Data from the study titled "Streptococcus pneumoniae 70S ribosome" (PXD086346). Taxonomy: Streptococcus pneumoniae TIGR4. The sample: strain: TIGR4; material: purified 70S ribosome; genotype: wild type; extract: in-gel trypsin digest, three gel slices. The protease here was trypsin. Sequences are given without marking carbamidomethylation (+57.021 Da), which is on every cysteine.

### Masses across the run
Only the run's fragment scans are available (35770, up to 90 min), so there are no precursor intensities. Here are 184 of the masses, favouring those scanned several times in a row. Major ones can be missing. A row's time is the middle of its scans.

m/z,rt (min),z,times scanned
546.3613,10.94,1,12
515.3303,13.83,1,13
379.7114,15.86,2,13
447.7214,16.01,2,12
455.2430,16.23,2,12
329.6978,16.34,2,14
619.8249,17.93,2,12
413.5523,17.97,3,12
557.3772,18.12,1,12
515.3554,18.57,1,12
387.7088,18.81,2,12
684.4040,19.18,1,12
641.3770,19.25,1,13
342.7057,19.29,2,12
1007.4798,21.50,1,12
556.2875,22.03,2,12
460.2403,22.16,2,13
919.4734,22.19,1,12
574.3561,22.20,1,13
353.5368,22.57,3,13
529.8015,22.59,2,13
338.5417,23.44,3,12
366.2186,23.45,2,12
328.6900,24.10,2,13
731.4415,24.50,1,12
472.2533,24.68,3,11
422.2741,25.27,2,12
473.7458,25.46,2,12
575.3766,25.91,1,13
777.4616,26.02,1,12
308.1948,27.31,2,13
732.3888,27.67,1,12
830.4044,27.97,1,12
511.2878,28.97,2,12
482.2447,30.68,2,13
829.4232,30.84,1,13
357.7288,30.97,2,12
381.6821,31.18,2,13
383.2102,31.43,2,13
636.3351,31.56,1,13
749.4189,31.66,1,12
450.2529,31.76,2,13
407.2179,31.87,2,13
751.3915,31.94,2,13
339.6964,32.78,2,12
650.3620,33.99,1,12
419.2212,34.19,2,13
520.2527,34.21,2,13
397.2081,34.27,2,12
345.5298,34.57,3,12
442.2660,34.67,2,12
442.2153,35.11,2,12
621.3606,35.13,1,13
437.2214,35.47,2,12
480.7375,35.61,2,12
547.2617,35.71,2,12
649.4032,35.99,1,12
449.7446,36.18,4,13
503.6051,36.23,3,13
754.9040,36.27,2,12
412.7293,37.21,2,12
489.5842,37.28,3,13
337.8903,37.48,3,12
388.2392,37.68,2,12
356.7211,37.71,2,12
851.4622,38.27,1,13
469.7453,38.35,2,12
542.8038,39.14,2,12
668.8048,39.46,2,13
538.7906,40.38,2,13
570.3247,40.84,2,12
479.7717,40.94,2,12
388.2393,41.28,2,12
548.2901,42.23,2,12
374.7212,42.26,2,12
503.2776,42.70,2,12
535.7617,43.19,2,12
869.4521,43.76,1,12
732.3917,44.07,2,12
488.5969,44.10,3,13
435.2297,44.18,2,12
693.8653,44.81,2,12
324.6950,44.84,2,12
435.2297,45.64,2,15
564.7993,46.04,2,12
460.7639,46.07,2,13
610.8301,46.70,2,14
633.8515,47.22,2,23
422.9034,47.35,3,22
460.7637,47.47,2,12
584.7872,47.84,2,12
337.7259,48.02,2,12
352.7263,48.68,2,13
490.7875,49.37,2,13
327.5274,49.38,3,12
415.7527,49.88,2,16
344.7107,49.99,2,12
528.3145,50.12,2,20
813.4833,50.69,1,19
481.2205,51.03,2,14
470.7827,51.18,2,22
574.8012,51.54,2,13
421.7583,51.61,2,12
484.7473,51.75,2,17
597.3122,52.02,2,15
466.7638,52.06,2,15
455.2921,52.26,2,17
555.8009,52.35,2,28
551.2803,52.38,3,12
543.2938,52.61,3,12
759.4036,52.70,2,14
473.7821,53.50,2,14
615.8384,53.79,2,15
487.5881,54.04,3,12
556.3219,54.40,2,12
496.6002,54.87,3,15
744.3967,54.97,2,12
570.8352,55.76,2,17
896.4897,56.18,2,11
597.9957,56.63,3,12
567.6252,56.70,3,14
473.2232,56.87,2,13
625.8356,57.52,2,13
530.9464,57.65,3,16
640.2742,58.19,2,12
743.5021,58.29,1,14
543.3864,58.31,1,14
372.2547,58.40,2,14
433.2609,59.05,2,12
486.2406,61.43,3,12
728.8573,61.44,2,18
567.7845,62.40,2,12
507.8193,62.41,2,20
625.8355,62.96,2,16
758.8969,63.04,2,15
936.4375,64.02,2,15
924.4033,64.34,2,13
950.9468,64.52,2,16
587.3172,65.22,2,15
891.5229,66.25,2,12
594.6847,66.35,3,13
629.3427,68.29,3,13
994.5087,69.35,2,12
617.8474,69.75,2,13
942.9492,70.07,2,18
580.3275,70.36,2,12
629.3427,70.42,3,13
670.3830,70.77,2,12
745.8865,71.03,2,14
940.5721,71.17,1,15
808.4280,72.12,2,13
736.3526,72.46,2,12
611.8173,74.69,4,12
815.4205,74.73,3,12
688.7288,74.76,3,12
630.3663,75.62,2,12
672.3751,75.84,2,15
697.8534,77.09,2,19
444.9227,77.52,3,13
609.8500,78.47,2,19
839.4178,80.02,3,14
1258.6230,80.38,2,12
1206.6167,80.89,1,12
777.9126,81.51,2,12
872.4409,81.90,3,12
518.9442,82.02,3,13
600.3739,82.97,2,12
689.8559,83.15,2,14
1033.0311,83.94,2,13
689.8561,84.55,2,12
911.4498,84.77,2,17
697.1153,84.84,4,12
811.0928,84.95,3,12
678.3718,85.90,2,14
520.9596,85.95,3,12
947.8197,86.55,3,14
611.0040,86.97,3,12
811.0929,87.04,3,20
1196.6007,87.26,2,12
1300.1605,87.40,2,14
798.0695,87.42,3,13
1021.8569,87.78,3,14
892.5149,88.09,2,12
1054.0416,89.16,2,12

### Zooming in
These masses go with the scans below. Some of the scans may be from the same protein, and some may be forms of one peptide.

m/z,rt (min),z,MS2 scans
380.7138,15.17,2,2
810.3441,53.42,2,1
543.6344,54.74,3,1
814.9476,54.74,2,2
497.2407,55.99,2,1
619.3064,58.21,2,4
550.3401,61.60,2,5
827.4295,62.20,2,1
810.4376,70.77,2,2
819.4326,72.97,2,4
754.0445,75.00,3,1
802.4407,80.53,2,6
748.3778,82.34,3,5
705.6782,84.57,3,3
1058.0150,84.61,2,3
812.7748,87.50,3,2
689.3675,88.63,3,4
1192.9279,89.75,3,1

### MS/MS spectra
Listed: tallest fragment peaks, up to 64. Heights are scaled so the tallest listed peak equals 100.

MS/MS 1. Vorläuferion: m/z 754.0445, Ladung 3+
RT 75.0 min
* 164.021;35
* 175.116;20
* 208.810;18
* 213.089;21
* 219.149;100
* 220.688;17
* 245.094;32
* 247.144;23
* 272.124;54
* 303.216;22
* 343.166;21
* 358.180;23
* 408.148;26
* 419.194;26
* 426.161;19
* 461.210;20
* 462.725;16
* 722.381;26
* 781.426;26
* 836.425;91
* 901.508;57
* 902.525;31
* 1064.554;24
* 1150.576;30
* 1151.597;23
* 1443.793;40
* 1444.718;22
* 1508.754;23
Ion assignments: 303.216 y2 +RK, 836.425 y7, 1150.576 y10 +SNL, 247.144 b2 +FV, 419.194 b4 +GD, 219.149 a2, 272.124 int VGD, 358.180 int PM(+15.99)I
Hits:
1. FVGDVAYPM(+15.99)ISNLPFSSDRK as its M+1 isotope	very likely, 85%

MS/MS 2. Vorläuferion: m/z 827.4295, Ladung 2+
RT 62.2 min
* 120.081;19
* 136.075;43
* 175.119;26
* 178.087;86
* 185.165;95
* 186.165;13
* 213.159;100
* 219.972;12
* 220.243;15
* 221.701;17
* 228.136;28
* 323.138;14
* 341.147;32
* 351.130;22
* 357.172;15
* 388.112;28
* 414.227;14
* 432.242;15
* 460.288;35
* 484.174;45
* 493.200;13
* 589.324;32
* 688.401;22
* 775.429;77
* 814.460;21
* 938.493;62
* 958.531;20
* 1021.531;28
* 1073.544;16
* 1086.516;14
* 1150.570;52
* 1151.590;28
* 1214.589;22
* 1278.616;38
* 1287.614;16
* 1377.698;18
Ion assignments: 175.119 y1 +R, 460.288 y4 +TLA, 589.324 y5 +E, 688.401 y6 +V, 775.429 y7 +S, 938.493 y8 +Y, 213.159 b2 +VL, 1021.531 y9-CH4SO, 1150.570 y10-CH4SO, 1377.698 y12-CH4SO, 185.165 a2, 228.136 int VQ, 136.075 imm Y
Hits:
1. VLVQEM(+15.99)YSVETLAR	near certain, 99%

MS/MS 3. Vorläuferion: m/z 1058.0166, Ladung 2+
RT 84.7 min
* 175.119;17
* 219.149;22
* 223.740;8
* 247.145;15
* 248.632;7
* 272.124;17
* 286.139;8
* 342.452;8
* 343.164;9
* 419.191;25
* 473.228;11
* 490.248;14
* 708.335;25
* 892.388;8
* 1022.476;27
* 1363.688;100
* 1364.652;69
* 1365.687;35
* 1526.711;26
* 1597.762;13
Ion assignments: 175.119 y1 +R, 708.335 y6, 1022.476 y9 +SNL, 1363.688 y12 +PMI, 1526.711 y13 +Y, 1597.762 y14 +A, 247.145 b2 +FV, 419.191 b4 +GD, 219.149 a2, 272.124 int VGD, 286.139 int DVA, 343.164 int GDVA
Hits:
1. FVGDVAYPMISNLPFSSDR	very likely, 90%

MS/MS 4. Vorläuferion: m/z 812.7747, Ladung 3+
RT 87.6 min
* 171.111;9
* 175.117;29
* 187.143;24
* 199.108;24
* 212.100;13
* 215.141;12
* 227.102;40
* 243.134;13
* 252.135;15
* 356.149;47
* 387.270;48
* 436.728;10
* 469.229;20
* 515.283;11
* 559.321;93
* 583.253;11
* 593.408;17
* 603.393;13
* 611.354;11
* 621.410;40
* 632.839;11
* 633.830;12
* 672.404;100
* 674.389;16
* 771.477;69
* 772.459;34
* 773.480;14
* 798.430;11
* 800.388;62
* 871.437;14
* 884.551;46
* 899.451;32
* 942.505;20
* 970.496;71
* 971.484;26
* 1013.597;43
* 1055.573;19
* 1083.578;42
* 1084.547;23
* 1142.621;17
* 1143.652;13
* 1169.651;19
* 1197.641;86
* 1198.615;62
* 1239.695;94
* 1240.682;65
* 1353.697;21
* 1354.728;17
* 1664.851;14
Ion assignments: 175.117 y1 +R, 387.270 y3 +VI, 559.321 y5 +GD, 672.404 y6 +L, 771.477 y7 +V, 884.551 y8 +L, 1013.597 y9 +E, 1142.621 y10 +E, 1239.695 y11 +P, 215.141 b2 +TI, 800.388 b7, 899.451 b8 +V, 970.496 b9 +A, 1083.578 b10 +L, 1197.641 b11 +N, 611.354 y11-H2O 2+, 187.143 a2, 942.505 a9, 171.111 int VA, 199.108 int PE-CO, 227.102 int PE, 243.134 int EL, 469.229 int PEEL
Hits:
1. TIRDGQEVALNPEELVLGDVIR	toss-up, 50%
2. TIRDGQEVALNPEELVIGDVIR	toss-up, 50%

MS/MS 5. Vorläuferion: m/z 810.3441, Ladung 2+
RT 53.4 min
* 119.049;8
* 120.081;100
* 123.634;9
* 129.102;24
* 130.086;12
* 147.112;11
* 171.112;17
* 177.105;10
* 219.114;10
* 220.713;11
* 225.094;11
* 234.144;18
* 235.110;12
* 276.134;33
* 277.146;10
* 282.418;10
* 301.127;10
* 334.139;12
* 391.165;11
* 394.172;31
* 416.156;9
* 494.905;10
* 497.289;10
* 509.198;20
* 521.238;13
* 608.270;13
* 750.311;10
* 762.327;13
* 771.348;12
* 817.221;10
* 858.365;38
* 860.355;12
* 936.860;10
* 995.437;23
Ion assignments: 147.112 y1 +K, 234.144 y2 +S, 394.172 y3 +C, 509.198 y4 +D, 608.270 y5 +V, 771.348 y6 +Y, 858.365 y7 +S, 995.437 y8 +H, 276.134 b3 +AGF, 762.327 b7, 129.102 y1-H2O, 130.086 y1-NH3, 219.114 int FA, 301.127 int YH, 334.139 int FAD, 416.156 int DYH, 120.081 imm F
Hits:
1. AGFADYHSYVDCSK	near certain, 99%

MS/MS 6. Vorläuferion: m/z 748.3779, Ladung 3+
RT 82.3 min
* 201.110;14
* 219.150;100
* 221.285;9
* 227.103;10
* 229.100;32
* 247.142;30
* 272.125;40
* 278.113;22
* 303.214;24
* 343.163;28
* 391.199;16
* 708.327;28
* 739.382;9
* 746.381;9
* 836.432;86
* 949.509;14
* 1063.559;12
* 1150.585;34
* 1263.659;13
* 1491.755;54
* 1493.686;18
Compared with scan 3, this peptide measures about 128.09 Da heavier. Recurring here: that scan's b2. Moved by the same mass: that scan's y1 to 303.214 (y2 here), y6 to 836.432 (y7 here), y9 to 1150.585 (y10 here), y12 to 1491.755 (y13 here).
Ion assignments: 303.214 y2 +RK, 739.382 y6, 836.432 y7 +P, 949.509 y8 +L, 1063.559 y9 +N, 1150.585 y10 +S, 1263.659 y11 +I, 1491.755 y13 +PM, 746.381 y13 2+, 247.142 b2 +FV, 201.110 y3-NH3 2+, 219.150 a2, 229.100 int PM, 272.125 int VGD, 343.163 int GDVA
Hits:
1. FVGDVAYPMISNLPFSSDRK	very likely, 90%

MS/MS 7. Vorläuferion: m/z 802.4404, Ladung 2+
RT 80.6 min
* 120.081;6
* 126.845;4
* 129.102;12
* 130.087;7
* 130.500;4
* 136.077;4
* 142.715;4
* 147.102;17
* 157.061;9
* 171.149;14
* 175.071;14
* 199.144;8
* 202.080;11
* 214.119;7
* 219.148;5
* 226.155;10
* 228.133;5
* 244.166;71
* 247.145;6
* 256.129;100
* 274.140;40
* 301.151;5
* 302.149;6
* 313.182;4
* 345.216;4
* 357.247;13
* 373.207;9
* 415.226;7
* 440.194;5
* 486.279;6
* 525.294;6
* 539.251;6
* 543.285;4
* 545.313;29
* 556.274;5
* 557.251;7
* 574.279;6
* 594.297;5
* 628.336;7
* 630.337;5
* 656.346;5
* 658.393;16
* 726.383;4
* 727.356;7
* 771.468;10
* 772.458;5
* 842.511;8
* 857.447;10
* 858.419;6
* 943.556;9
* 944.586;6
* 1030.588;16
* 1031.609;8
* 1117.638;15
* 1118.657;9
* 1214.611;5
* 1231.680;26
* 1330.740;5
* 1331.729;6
Ion assignments: 244.166 y2 +PK, 357.247 y3 +L, 545.313 y5 +GM, 658.393 y6 +L, 771.468 y7 +L, 842.511 y8 +A, 943.556 y9 +T, 1030.588 y10 +S, 1117.638 y11 +S, 1231.680 y12 +N, 1330.740 y13 +V, 175.071 b2 +SS, 274.140 b3 +V, 373.207 b4 +V, 574.279 b6 +NS, 129.102 y1-H2O, 130.087 y1-NH3, 226.155 y2-H2O, 157.061 b2-H2O, 256.129 b3-H2O, 556.274 b6-H2O, 557.251 b6-NH3, 171.149 int VV-CO, 199.144 int VV, 202.080 int NS, 214.119 int VN, 301.151 int VNS
Hits:
1. SSVVNSSTALLGMLPK	near certain, 99%

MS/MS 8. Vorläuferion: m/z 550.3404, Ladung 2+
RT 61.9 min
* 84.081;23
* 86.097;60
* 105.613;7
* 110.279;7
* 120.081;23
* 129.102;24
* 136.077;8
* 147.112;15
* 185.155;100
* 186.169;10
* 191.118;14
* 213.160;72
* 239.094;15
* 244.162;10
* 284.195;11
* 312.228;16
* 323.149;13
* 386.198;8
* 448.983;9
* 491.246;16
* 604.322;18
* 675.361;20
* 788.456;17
Ion assignments: 147.112 y1 +K, 491.246 y4 +SQE, 604.322 y5 +L, 675.361 y6 +A, 788.456 y7 +L, 213.160 b2 +VL, 312.228 b3 +V, 129.102 y1-H2O, 386.198 y3-H2O, 284.195 int VLA, 84.081 imm K-NH3, 86.097 imm L/I
Hits:
1. VLVLALSQEK	near certain, 99%

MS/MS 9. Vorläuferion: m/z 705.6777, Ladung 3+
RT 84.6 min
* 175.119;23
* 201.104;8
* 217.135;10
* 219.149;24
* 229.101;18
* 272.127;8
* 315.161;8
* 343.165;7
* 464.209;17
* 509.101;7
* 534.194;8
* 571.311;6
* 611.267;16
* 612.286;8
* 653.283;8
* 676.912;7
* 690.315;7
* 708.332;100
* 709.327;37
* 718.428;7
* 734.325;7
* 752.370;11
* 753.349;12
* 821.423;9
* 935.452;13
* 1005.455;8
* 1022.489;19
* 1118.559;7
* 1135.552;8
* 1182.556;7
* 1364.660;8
The same neutral mass as scan 3, in a different charge state and at about the same time. The peaks in common include that scan's y1, y6 and y9.
Ion assignments: 175.119 y1 +R, 464.209 y4 +SSD, 611.267 y5 +F, 708.332 y6 +P, 821.423 y7 +L, 935.452 y8 +N, 1022.489 y9 +S, 1135.552 y10 +I, 752.370 b7, 690.315 y6-H2O, 1005.455 y9-NH3, 1118.559 y10-NH3, 219.149 a2, 201.104 int PM-CO, 229.101 int PM
Hits:
1. FVGDVAYPMISNLPFSSDR	near certain, 99%

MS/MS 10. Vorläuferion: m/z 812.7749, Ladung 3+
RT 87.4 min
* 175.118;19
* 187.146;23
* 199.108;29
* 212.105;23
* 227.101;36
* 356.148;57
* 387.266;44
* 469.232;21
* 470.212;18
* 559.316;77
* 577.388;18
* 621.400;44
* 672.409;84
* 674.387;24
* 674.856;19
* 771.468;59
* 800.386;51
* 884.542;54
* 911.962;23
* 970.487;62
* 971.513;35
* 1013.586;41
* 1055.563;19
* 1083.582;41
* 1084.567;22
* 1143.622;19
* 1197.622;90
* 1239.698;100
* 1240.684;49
Ion assignments: 175.118 y1 +R, 387.266 y3 +VI, 559.316 y5 +GD, 672.409 y6 +L, 771.468 y7 +V, 884.542 y8 +L, 1013.586 y9 +E, 1239.698 y11 +PE, 800.386 b7, 970.487 b9 +VA, 1083.582 b10 +L, 1197.622 b11 +N, 469.232 b4-NH3, 187.146 a2, 199.108 int PE-CO, 227.101 int PE
Hits:
1. TIRDGQEVALNPEELVLGDVIR	toss-up, 50%
2. TIRDGQEVALNPEELVIGDVIR	toss-up, 50%

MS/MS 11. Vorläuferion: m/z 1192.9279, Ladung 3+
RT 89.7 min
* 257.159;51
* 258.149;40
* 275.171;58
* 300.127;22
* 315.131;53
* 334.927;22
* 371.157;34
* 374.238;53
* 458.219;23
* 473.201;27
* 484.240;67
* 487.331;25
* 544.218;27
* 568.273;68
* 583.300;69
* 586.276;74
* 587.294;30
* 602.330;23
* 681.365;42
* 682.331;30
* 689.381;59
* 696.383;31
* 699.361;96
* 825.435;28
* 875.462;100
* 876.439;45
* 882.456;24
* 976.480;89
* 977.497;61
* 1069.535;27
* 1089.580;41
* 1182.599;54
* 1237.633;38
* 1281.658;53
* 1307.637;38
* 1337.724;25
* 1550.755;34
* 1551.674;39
Ion assignments: 275.171 y2 +QK, 374.238 y3 +V, 487.331 y4 +L, 689.381 y6 +SD, 875.462 y8 +GE, 976.480 y9 +T, 1089.580 y10 +L, 1307.637 y12 +AM(+15.99), 1550.755 y14 +NE, 458.219 b5, 586.276 b6 +Q, 699.361 b7 +I, 1069.535 b11, 1182.599 b12 +L, 1281.658 b13 +V, 257.159 y2-H2O, 258.149 y2-NH3, 568.273 b6-H2O, 681.365 b7-H2O, 682.331 b7-NH3, 315.131 int GEQ, 371.157 int PSDA, 484.240 int PSDAL
Hits:
1. LSAGEQIPSDALVLEGFAEVNEAM(+15.99)LTGESDLVQK	very likely, 90%

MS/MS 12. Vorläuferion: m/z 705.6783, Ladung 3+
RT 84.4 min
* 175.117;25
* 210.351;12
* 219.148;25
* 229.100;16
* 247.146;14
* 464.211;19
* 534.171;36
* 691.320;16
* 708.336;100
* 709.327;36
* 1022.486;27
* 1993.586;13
Same precursor as scan 9 and at about the same time. Shared peaks include that scan's y1, y4, y6 and y9.
Ion assignments: 175.117 y1 +R, 464.211 y4 +SSD, 708.336 y6 +PF, 1022.486 y9 +SNL, 247.146 b2 +FV, 219.148 a2, 229.100 int PM
Hits:
1. FVGDVAYPMISNLPFSSDR	very likely, 90%

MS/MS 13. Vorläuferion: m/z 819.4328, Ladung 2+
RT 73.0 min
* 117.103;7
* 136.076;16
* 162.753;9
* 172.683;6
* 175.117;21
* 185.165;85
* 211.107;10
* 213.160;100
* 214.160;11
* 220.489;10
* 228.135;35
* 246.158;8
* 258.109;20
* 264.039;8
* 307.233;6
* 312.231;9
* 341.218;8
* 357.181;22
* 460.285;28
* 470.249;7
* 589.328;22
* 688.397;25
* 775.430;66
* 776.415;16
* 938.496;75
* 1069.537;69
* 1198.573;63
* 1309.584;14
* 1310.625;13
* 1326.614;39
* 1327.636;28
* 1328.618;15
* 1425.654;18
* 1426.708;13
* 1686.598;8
Compared with scan 2, the neutral mass is about 15.99 Da lighter. The peaks in common include scan 2's b2, y1, y4, y5, y6, y7 and y8.
Ion assignments: 175.117 y1 +R, 246.158 y2 +A, 460.285 y4 +TL, 589.328 y5 +E, 688.397 y6 +V, 775.430 y7 +S, 938.496 y8 +Y, 1069.537 y9 +M, 1198.573 y10 +E, 1326.614 y11 +Q, 213.160 b2 +VL, 312.231 b3 +V, 1309.584 y11-NH3, 185.165 a2, 228.135 int VQ, 258.109 int QE, 341.218 int LVQ, 136.076 imm Y
Hits:
1. VLVQEMYSVETLAR	near certain, 99%

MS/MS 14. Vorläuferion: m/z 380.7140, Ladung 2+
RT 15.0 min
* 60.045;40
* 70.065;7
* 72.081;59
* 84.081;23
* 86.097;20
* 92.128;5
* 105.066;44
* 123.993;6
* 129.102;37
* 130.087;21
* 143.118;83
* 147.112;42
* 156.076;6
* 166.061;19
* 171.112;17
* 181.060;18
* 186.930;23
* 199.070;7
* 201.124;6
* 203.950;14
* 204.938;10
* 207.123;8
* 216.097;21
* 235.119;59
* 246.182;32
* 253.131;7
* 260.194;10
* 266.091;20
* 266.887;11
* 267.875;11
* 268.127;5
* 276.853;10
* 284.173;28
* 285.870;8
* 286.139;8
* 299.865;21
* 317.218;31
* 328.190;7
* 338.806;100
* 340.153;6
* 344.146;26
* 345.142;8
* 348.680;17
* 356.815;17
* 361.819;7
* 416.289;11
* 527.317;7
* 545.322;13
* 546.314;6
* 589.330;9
Ion assignments: 147.112 y1 +K, 260.194 y2 +L, 317.218 y3 +G, 416.289 y4 +V, 545.322 y5 +E, 216.097 b2 +SQ, 345.142 b3 +E, 129.102 y1-H2O, 130.087 y1-NH3, 527.317 y5-H2O, 328.190 y6-H2O 2+, 199.070 b2-NH3, 60.045 a1, 268.127 int EVG-H2O, 286.139 int EVG, 72.081 imm V, 84.081 imm K-NH3, 86.097 imm L/I
Hits:
1. SQEVGLK	near certain, 98%

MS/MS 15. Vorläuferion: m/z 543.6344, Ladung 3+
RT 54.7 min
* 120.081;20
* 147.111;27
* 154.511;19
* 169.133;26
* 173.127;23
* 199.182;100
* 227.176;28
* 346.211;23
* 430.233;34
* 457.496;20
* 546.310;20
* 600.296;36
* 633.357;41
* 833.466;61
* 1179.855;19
Ion assignments: 147.111 y1 +K, 346.211 y3 +AQ, 633.357 y6 +SSI, 833.466 y8 +TV, 227.176 b2 +II, 600.296 b6, 199.182 a2
Hits:
1. IISGDNPVTVSSIAQK	toss-up, 45%
2. IISGDNPVTVSSLAQK	toss-up, 45%

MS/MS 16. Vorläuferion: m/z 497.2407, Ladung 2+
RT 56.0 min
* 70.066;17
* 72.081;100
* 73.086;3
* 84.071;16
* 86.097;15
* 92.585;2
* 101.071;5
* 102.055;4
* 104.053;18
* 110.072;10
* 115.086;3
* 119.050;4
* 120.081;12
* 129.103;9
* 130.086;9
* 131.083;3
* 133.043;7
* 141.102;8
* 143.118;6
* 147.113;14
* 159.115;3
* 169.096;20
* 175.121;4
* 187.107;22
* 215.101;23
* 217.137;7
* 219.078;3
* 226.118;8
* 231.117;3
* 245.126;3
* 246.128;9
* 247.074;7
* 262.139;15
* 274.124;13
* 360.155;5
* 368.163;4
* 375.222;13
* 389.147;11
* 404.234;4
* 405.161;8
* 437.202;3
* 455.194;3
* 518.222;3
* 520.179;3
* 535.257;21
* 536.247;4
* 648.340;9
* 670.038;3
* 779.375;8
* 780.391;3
Ion assignments: 147.113 y1 +K, 262.139 y2 +D, 375.222 y3 +L, 535.257 y4 +C, 648.340 y5 +L, 779.375 y6 +M, 215.101 b2 +VD, 129.103 y1-H2O, 130.086 y1-NH3, 518.222 y4-NH3, 187.107 a2, 219.078 int DM-CO, 246.128 int LC-CO, 247.074 int DM, 274.124 int LC, 389.147 int CLD, 405.161 int MLC, 72.081 imm V, 86.097 imm L/I, 104.053 imm M, 133.043 imm C(cam), 73.086 imm V isotope
Hits:
1. VDMLCLDK	near certain, 99%

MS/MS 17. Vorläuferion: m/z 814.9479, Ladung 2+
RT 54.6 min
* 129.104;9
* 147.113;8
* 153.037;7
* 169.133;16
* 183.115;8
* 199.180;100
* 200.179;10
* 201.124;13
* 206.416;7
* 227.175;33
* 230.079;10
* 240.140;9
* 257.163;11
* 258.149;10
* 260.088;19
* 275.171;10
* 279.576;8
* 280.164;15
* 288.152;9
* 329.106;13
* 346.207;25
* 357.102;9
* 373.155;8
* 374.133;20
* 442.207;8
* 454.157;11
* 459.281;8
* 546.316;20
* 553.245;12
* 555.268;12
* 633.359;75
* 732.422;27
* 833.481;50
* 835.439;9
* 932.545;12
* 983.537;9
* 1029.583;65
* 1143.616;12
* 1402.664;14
Ion assignments: 147.113 y1 +K, 275.171 y2 +Q, 346.207 y3 +A, 546.316 y5 +SI, 633.359 y6 +S, 732.422 y7 +V, 833.481 y8 +T, 932.545 y9 +V, 1029.583 y10 +P, 1143.616 y11 +N, 227.175 b2 +II, 129.104 y1-H2O, 258.149 y2-NH3, 199.180 a2, 201.124 int IS, 230.079 int DN, 260.088 int SGD, 288.152 int TVS
Hits:
1. IISGDNPVTVSSIAQK	toss-up, 50%
2. IISGDNPVTVSSLAQK	toss-up, 50%

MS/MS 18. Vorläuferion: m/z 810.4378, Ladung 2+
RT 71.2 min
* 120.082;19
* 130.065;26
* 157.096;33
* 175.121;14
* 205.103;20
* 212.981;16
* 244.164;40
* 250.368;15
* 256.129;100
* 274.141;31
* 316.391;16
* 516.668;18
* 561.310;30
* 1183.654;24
Relative to scan 7, this peptide measures about 15.99 Da heavier. Shared peaks include that scan's b3 and y2. Shifted by that mass: that scan's y5 to 561.310.
Ion assignments: 244.164 y2 +PK, 561.310 y5 +GM(+15.99)L, 274.141 b3 +SSV, 256.129 b3-H2O
Hits:
1. SSVVNSSTALLGM(+15.99)LPK	toss-up, 60%

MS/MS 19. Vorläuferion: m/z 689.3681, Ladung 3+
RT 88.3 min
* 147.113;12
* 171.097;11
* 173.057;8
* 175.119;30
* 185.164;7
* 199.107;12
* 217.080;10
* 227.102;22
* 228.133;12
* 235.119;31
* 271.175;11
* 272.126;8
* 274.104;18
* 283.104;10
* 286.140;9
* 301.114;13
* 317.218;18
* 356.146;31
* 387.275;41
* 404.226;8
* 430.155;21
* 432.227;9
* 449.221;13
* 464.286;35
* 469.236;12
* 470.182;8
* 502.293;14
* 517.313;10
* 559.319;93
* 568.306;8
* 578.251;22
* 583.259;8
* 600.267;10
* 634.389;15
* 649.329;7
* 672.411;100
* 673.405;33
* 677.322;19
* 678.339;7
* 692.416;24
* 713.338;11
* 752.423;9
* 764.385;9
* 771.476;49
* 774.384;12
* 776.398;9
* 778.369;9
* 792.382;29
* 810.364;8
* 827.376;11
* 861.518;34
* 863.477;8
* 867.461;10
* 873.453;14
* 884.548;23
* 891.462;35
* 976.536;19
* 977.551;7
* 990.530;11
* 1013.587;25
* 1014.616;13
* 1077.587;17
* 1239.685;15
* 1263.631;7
Ion assignments: 175.119 y1 +R, 387.275 y3 +VI, 502.293 y4 +D, 559.319 y5 +G, 672.411 y6 +L, 771.476 y7 +V, 884.548 y8 +L, 1013.587 y9 +E, 1239.685 y11 +PE, 173.057 b2 +DG, 301.114 b3 +Q, 430.155 b4 +E, 600.267 b6 +VA, 713.338 b7 +L, 827.376 b8 +N, 271.175 y2-NH3, 283.104 b3-H2O, 810.364 b8-NH3, 199.107 int PE-CO, 227.102 int PE, 228.133 int LN, 272.126 int GDV, 286.140 int LGD, 356.146 int PEE
Hits:
1. DGQEVALNPEELVLGDVIR	toss-up, 45%
2. DGQEVALNPEELVIGDVIR	toss-up, 45%

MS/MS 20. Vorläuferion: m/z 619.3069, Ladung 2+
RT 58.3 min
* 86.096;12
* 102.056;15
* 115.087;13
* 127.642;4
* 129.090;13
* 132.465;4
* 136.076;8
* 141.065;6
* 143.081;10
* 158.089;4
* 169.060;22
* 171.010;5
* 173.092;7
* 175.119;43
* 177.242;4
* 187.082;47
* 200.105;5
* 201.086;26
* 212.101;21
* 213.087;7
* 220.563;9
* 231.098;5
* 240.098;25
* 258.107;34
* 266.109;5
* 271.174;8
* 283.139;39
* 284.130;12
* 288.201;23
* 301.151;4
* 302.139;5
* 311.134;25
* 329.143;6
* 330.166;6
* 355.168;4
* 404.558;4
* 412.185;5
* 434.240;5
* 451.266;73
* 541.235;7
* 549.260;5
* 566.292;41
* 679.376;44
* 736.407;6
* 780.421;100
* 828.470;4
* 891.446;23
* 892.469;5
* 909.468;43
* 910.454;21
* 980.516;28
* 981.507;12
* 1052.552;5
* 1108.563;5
Ion assignments: 175.119 y1 +R, 288.201 y2 +L, 451.266 y3 +Y, 566.292 y4 +D, 679.376 y5 +L, 780.421 y6 +T, 909.468 y7 +E, 980.516 y8 +A, 1108.563 y10 +GA, 258.107 b3 +EGA, 329.143 b4 +A, 158.089 y1-NH3, 271.174 y2-NH3, 434.240 y3-NH3, 549.260 y4-NH3, 891.446 y7-H2O, 169.060 b2-H2O, 240.098 b3-H2O, 311.134 b4-H2O, 102.056 a1, 301.151 a4, 115.087 int AA-CO, 143.081 int AA, 173.092 int AE-CO, 200.105 int GAA, 201.086 int AE, 213.087 int ET-H2O, 231.098 int ET, 330.166 int TLD, 86.096 imm L/I, 136.076 imm Y
Hits:
1. EGAAETLDYLR	near certain, 99%

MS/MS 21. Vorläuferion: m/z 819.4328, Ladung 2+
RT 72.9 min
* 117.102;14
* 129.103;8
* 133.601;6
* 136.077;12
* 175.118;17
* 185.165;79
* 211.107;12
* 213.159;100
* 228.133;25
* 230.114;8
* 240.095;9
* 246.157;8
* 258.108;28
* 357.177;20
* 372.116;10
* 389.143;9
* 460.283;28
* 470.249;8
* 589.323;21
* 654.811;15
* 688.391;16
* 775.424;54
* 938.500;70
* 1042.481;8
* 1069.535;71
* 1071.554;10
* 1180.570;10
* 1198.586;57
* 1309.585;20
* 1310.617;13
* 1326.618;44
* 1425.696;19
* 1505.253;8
Same precursor as scan 13 and at about the same time. The peaks in common include scan 13's y4, y5, y6, y7, y8, y9, y10 and y11.
Ion assignments: 175.118 y1 +R, 246.157 y2 +A, 460.283 y4 +TL, 589.323 y5 +E, 688.391 y6 +V, 775.424 y7 +S, 938.500 y8 +Y, 1069.535 y9 +M, 1198.586 y10 +E, 1326.618 y11 +Q, 1425.696 y12 +V, 213.159 b2 +VL, 1180.570 y10-H2O, 1309.585 y11-NH3, 654.811 y11-H2O 2+, 185.165 a2, 228.133 int VQ, 230.114 int QE-CO, 240.095 int QE-H2O, 258.108 int QE, 357.177 int VQE, 136.077 imm Y
Hits:
1. VLVQEMYSVETLAR	near certain, 99%

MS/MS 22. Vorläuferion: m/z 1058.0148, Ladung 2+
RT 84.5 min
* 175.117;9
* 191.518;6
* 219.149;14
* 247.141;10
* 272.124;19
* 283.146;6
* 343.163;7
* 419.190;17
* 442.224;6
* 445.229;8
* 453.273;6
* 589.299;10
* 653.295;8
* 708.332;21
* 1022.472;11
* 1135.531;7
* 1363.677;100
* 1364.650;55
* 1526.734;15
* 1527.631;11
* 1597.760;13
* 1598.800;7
The same neutral mass as scan 12, in a different charge state and at about the same time. The peaks in common include scan 12's b2, y1, y6 and y9.
Ion assignments: 175.117 y1 +R, 708.332 y6, 1022.472 y9 +SNL, 1363.677 y12 +PMI, 1526.734 y13 +Y, 1597.760 y14 +A, 247.141 b2 +FV, 419.190 b4 +GD, 589.299 b6 +VA, 219.149 a2, 272.124 int VGD
Hits:
1. FVGDVAYPMISNLPFSSDR	very likely, 90%

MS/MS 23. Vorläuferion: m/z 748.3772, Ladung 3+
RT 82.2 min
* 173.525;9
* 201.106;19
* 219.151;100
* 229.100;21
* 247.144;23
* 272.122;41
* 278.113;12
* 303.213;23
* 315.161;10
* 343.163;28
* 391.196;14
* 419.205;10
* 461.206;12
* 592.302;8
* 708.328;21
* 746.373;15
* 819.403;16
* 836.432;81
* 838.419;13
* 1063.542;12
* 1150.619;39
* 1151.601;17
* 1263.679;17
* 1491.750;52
Same precursor as scan 6 and at about the same time. Shared peaks include that scan's b2, y2, y7, y9, y11, y13 and y13 2+.
Ion assignments: 303.213 y2 +RK, 592.302 y5 +SSD, 836.432 y7 +PF, 1063.542 y9 +NL, 1263.679 y11 +IS, 1491.750 y13 +PM, 746.373 y13 2+, 247.144 b2 +FV, 819.403 y7-NH3, 219.151 a2, 201.106 int PM-CO, 229.100 int PM, 272.122 int VGD
Hits:
1. FVGDVAYPMISNLPFSSDRK	very likely, 90%

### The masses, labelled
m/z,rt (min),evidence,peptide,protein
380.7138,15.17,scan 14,SQEVGLK,exp7
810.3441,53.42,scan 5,AGFADYHSYVDCSK,exp7
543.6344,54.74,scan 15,IISGDNPVTVSSIAQK (I or L uncertain),exp7
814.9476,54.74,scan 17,IISGDNPVTVSSIAQK (I or L uncertain),exp7
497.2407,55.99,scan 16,VDMLCLDK,exp7
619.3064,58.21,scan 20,EGAAETLDYLR,exp7
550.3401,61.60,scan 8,VLVLALSQEK,exp7
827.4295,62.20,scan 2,VLVQEM(+15.99)YSVETLAR,exp7
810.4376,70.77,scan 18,SSVVNSSTALLGM(+15.99)LPK (uncertain),"exp7, if the peptide is right"
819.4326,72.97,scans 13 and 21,VLVQEMYSVETLAR,exp7
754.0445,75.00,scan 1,FVGDVAYPM(+15.99)ISNLPFSSDRK as its M+1 isotope,exp7
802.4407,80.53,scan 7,SSVVNSSTALLGMLPK,exp7
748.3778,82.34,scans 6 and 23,FVGDVAYPMISNLPFSSDRK,exp7
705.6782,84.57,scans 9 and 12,FVGDVAYPMISNLPFSSDR,exp7
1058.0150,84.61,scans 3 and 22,FVGDVAYPMISNLPFSSDR,exp7
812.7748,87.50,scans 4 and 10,TIRDGQEVALNPEELVLGDVIR (I or L uncertain),exp7
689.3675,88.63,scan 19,DGQEVALNPEELVLGDVIR (I or L uncertain),exp7
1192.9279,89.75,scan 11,LSAGEQIPSDALVLEGFAEVNEAM(+15.99)LTGESDLVQK,exp7

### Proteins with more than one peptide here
- Scans 1, 2, 3, 4, 5, 6, 7, 8, 9, 10, 11, 12, 13, 14, 15, 16, 17, 19, 20, 21, 22 and 23: 13 peptides of Probable cation-transporting ATPase exp7 (exp7, P35597). These scans cover residues 103-158, 241-256, 278-299, 350-369, 407-416 and 442-489 of its 778 residues. Scan 18 may belong here too.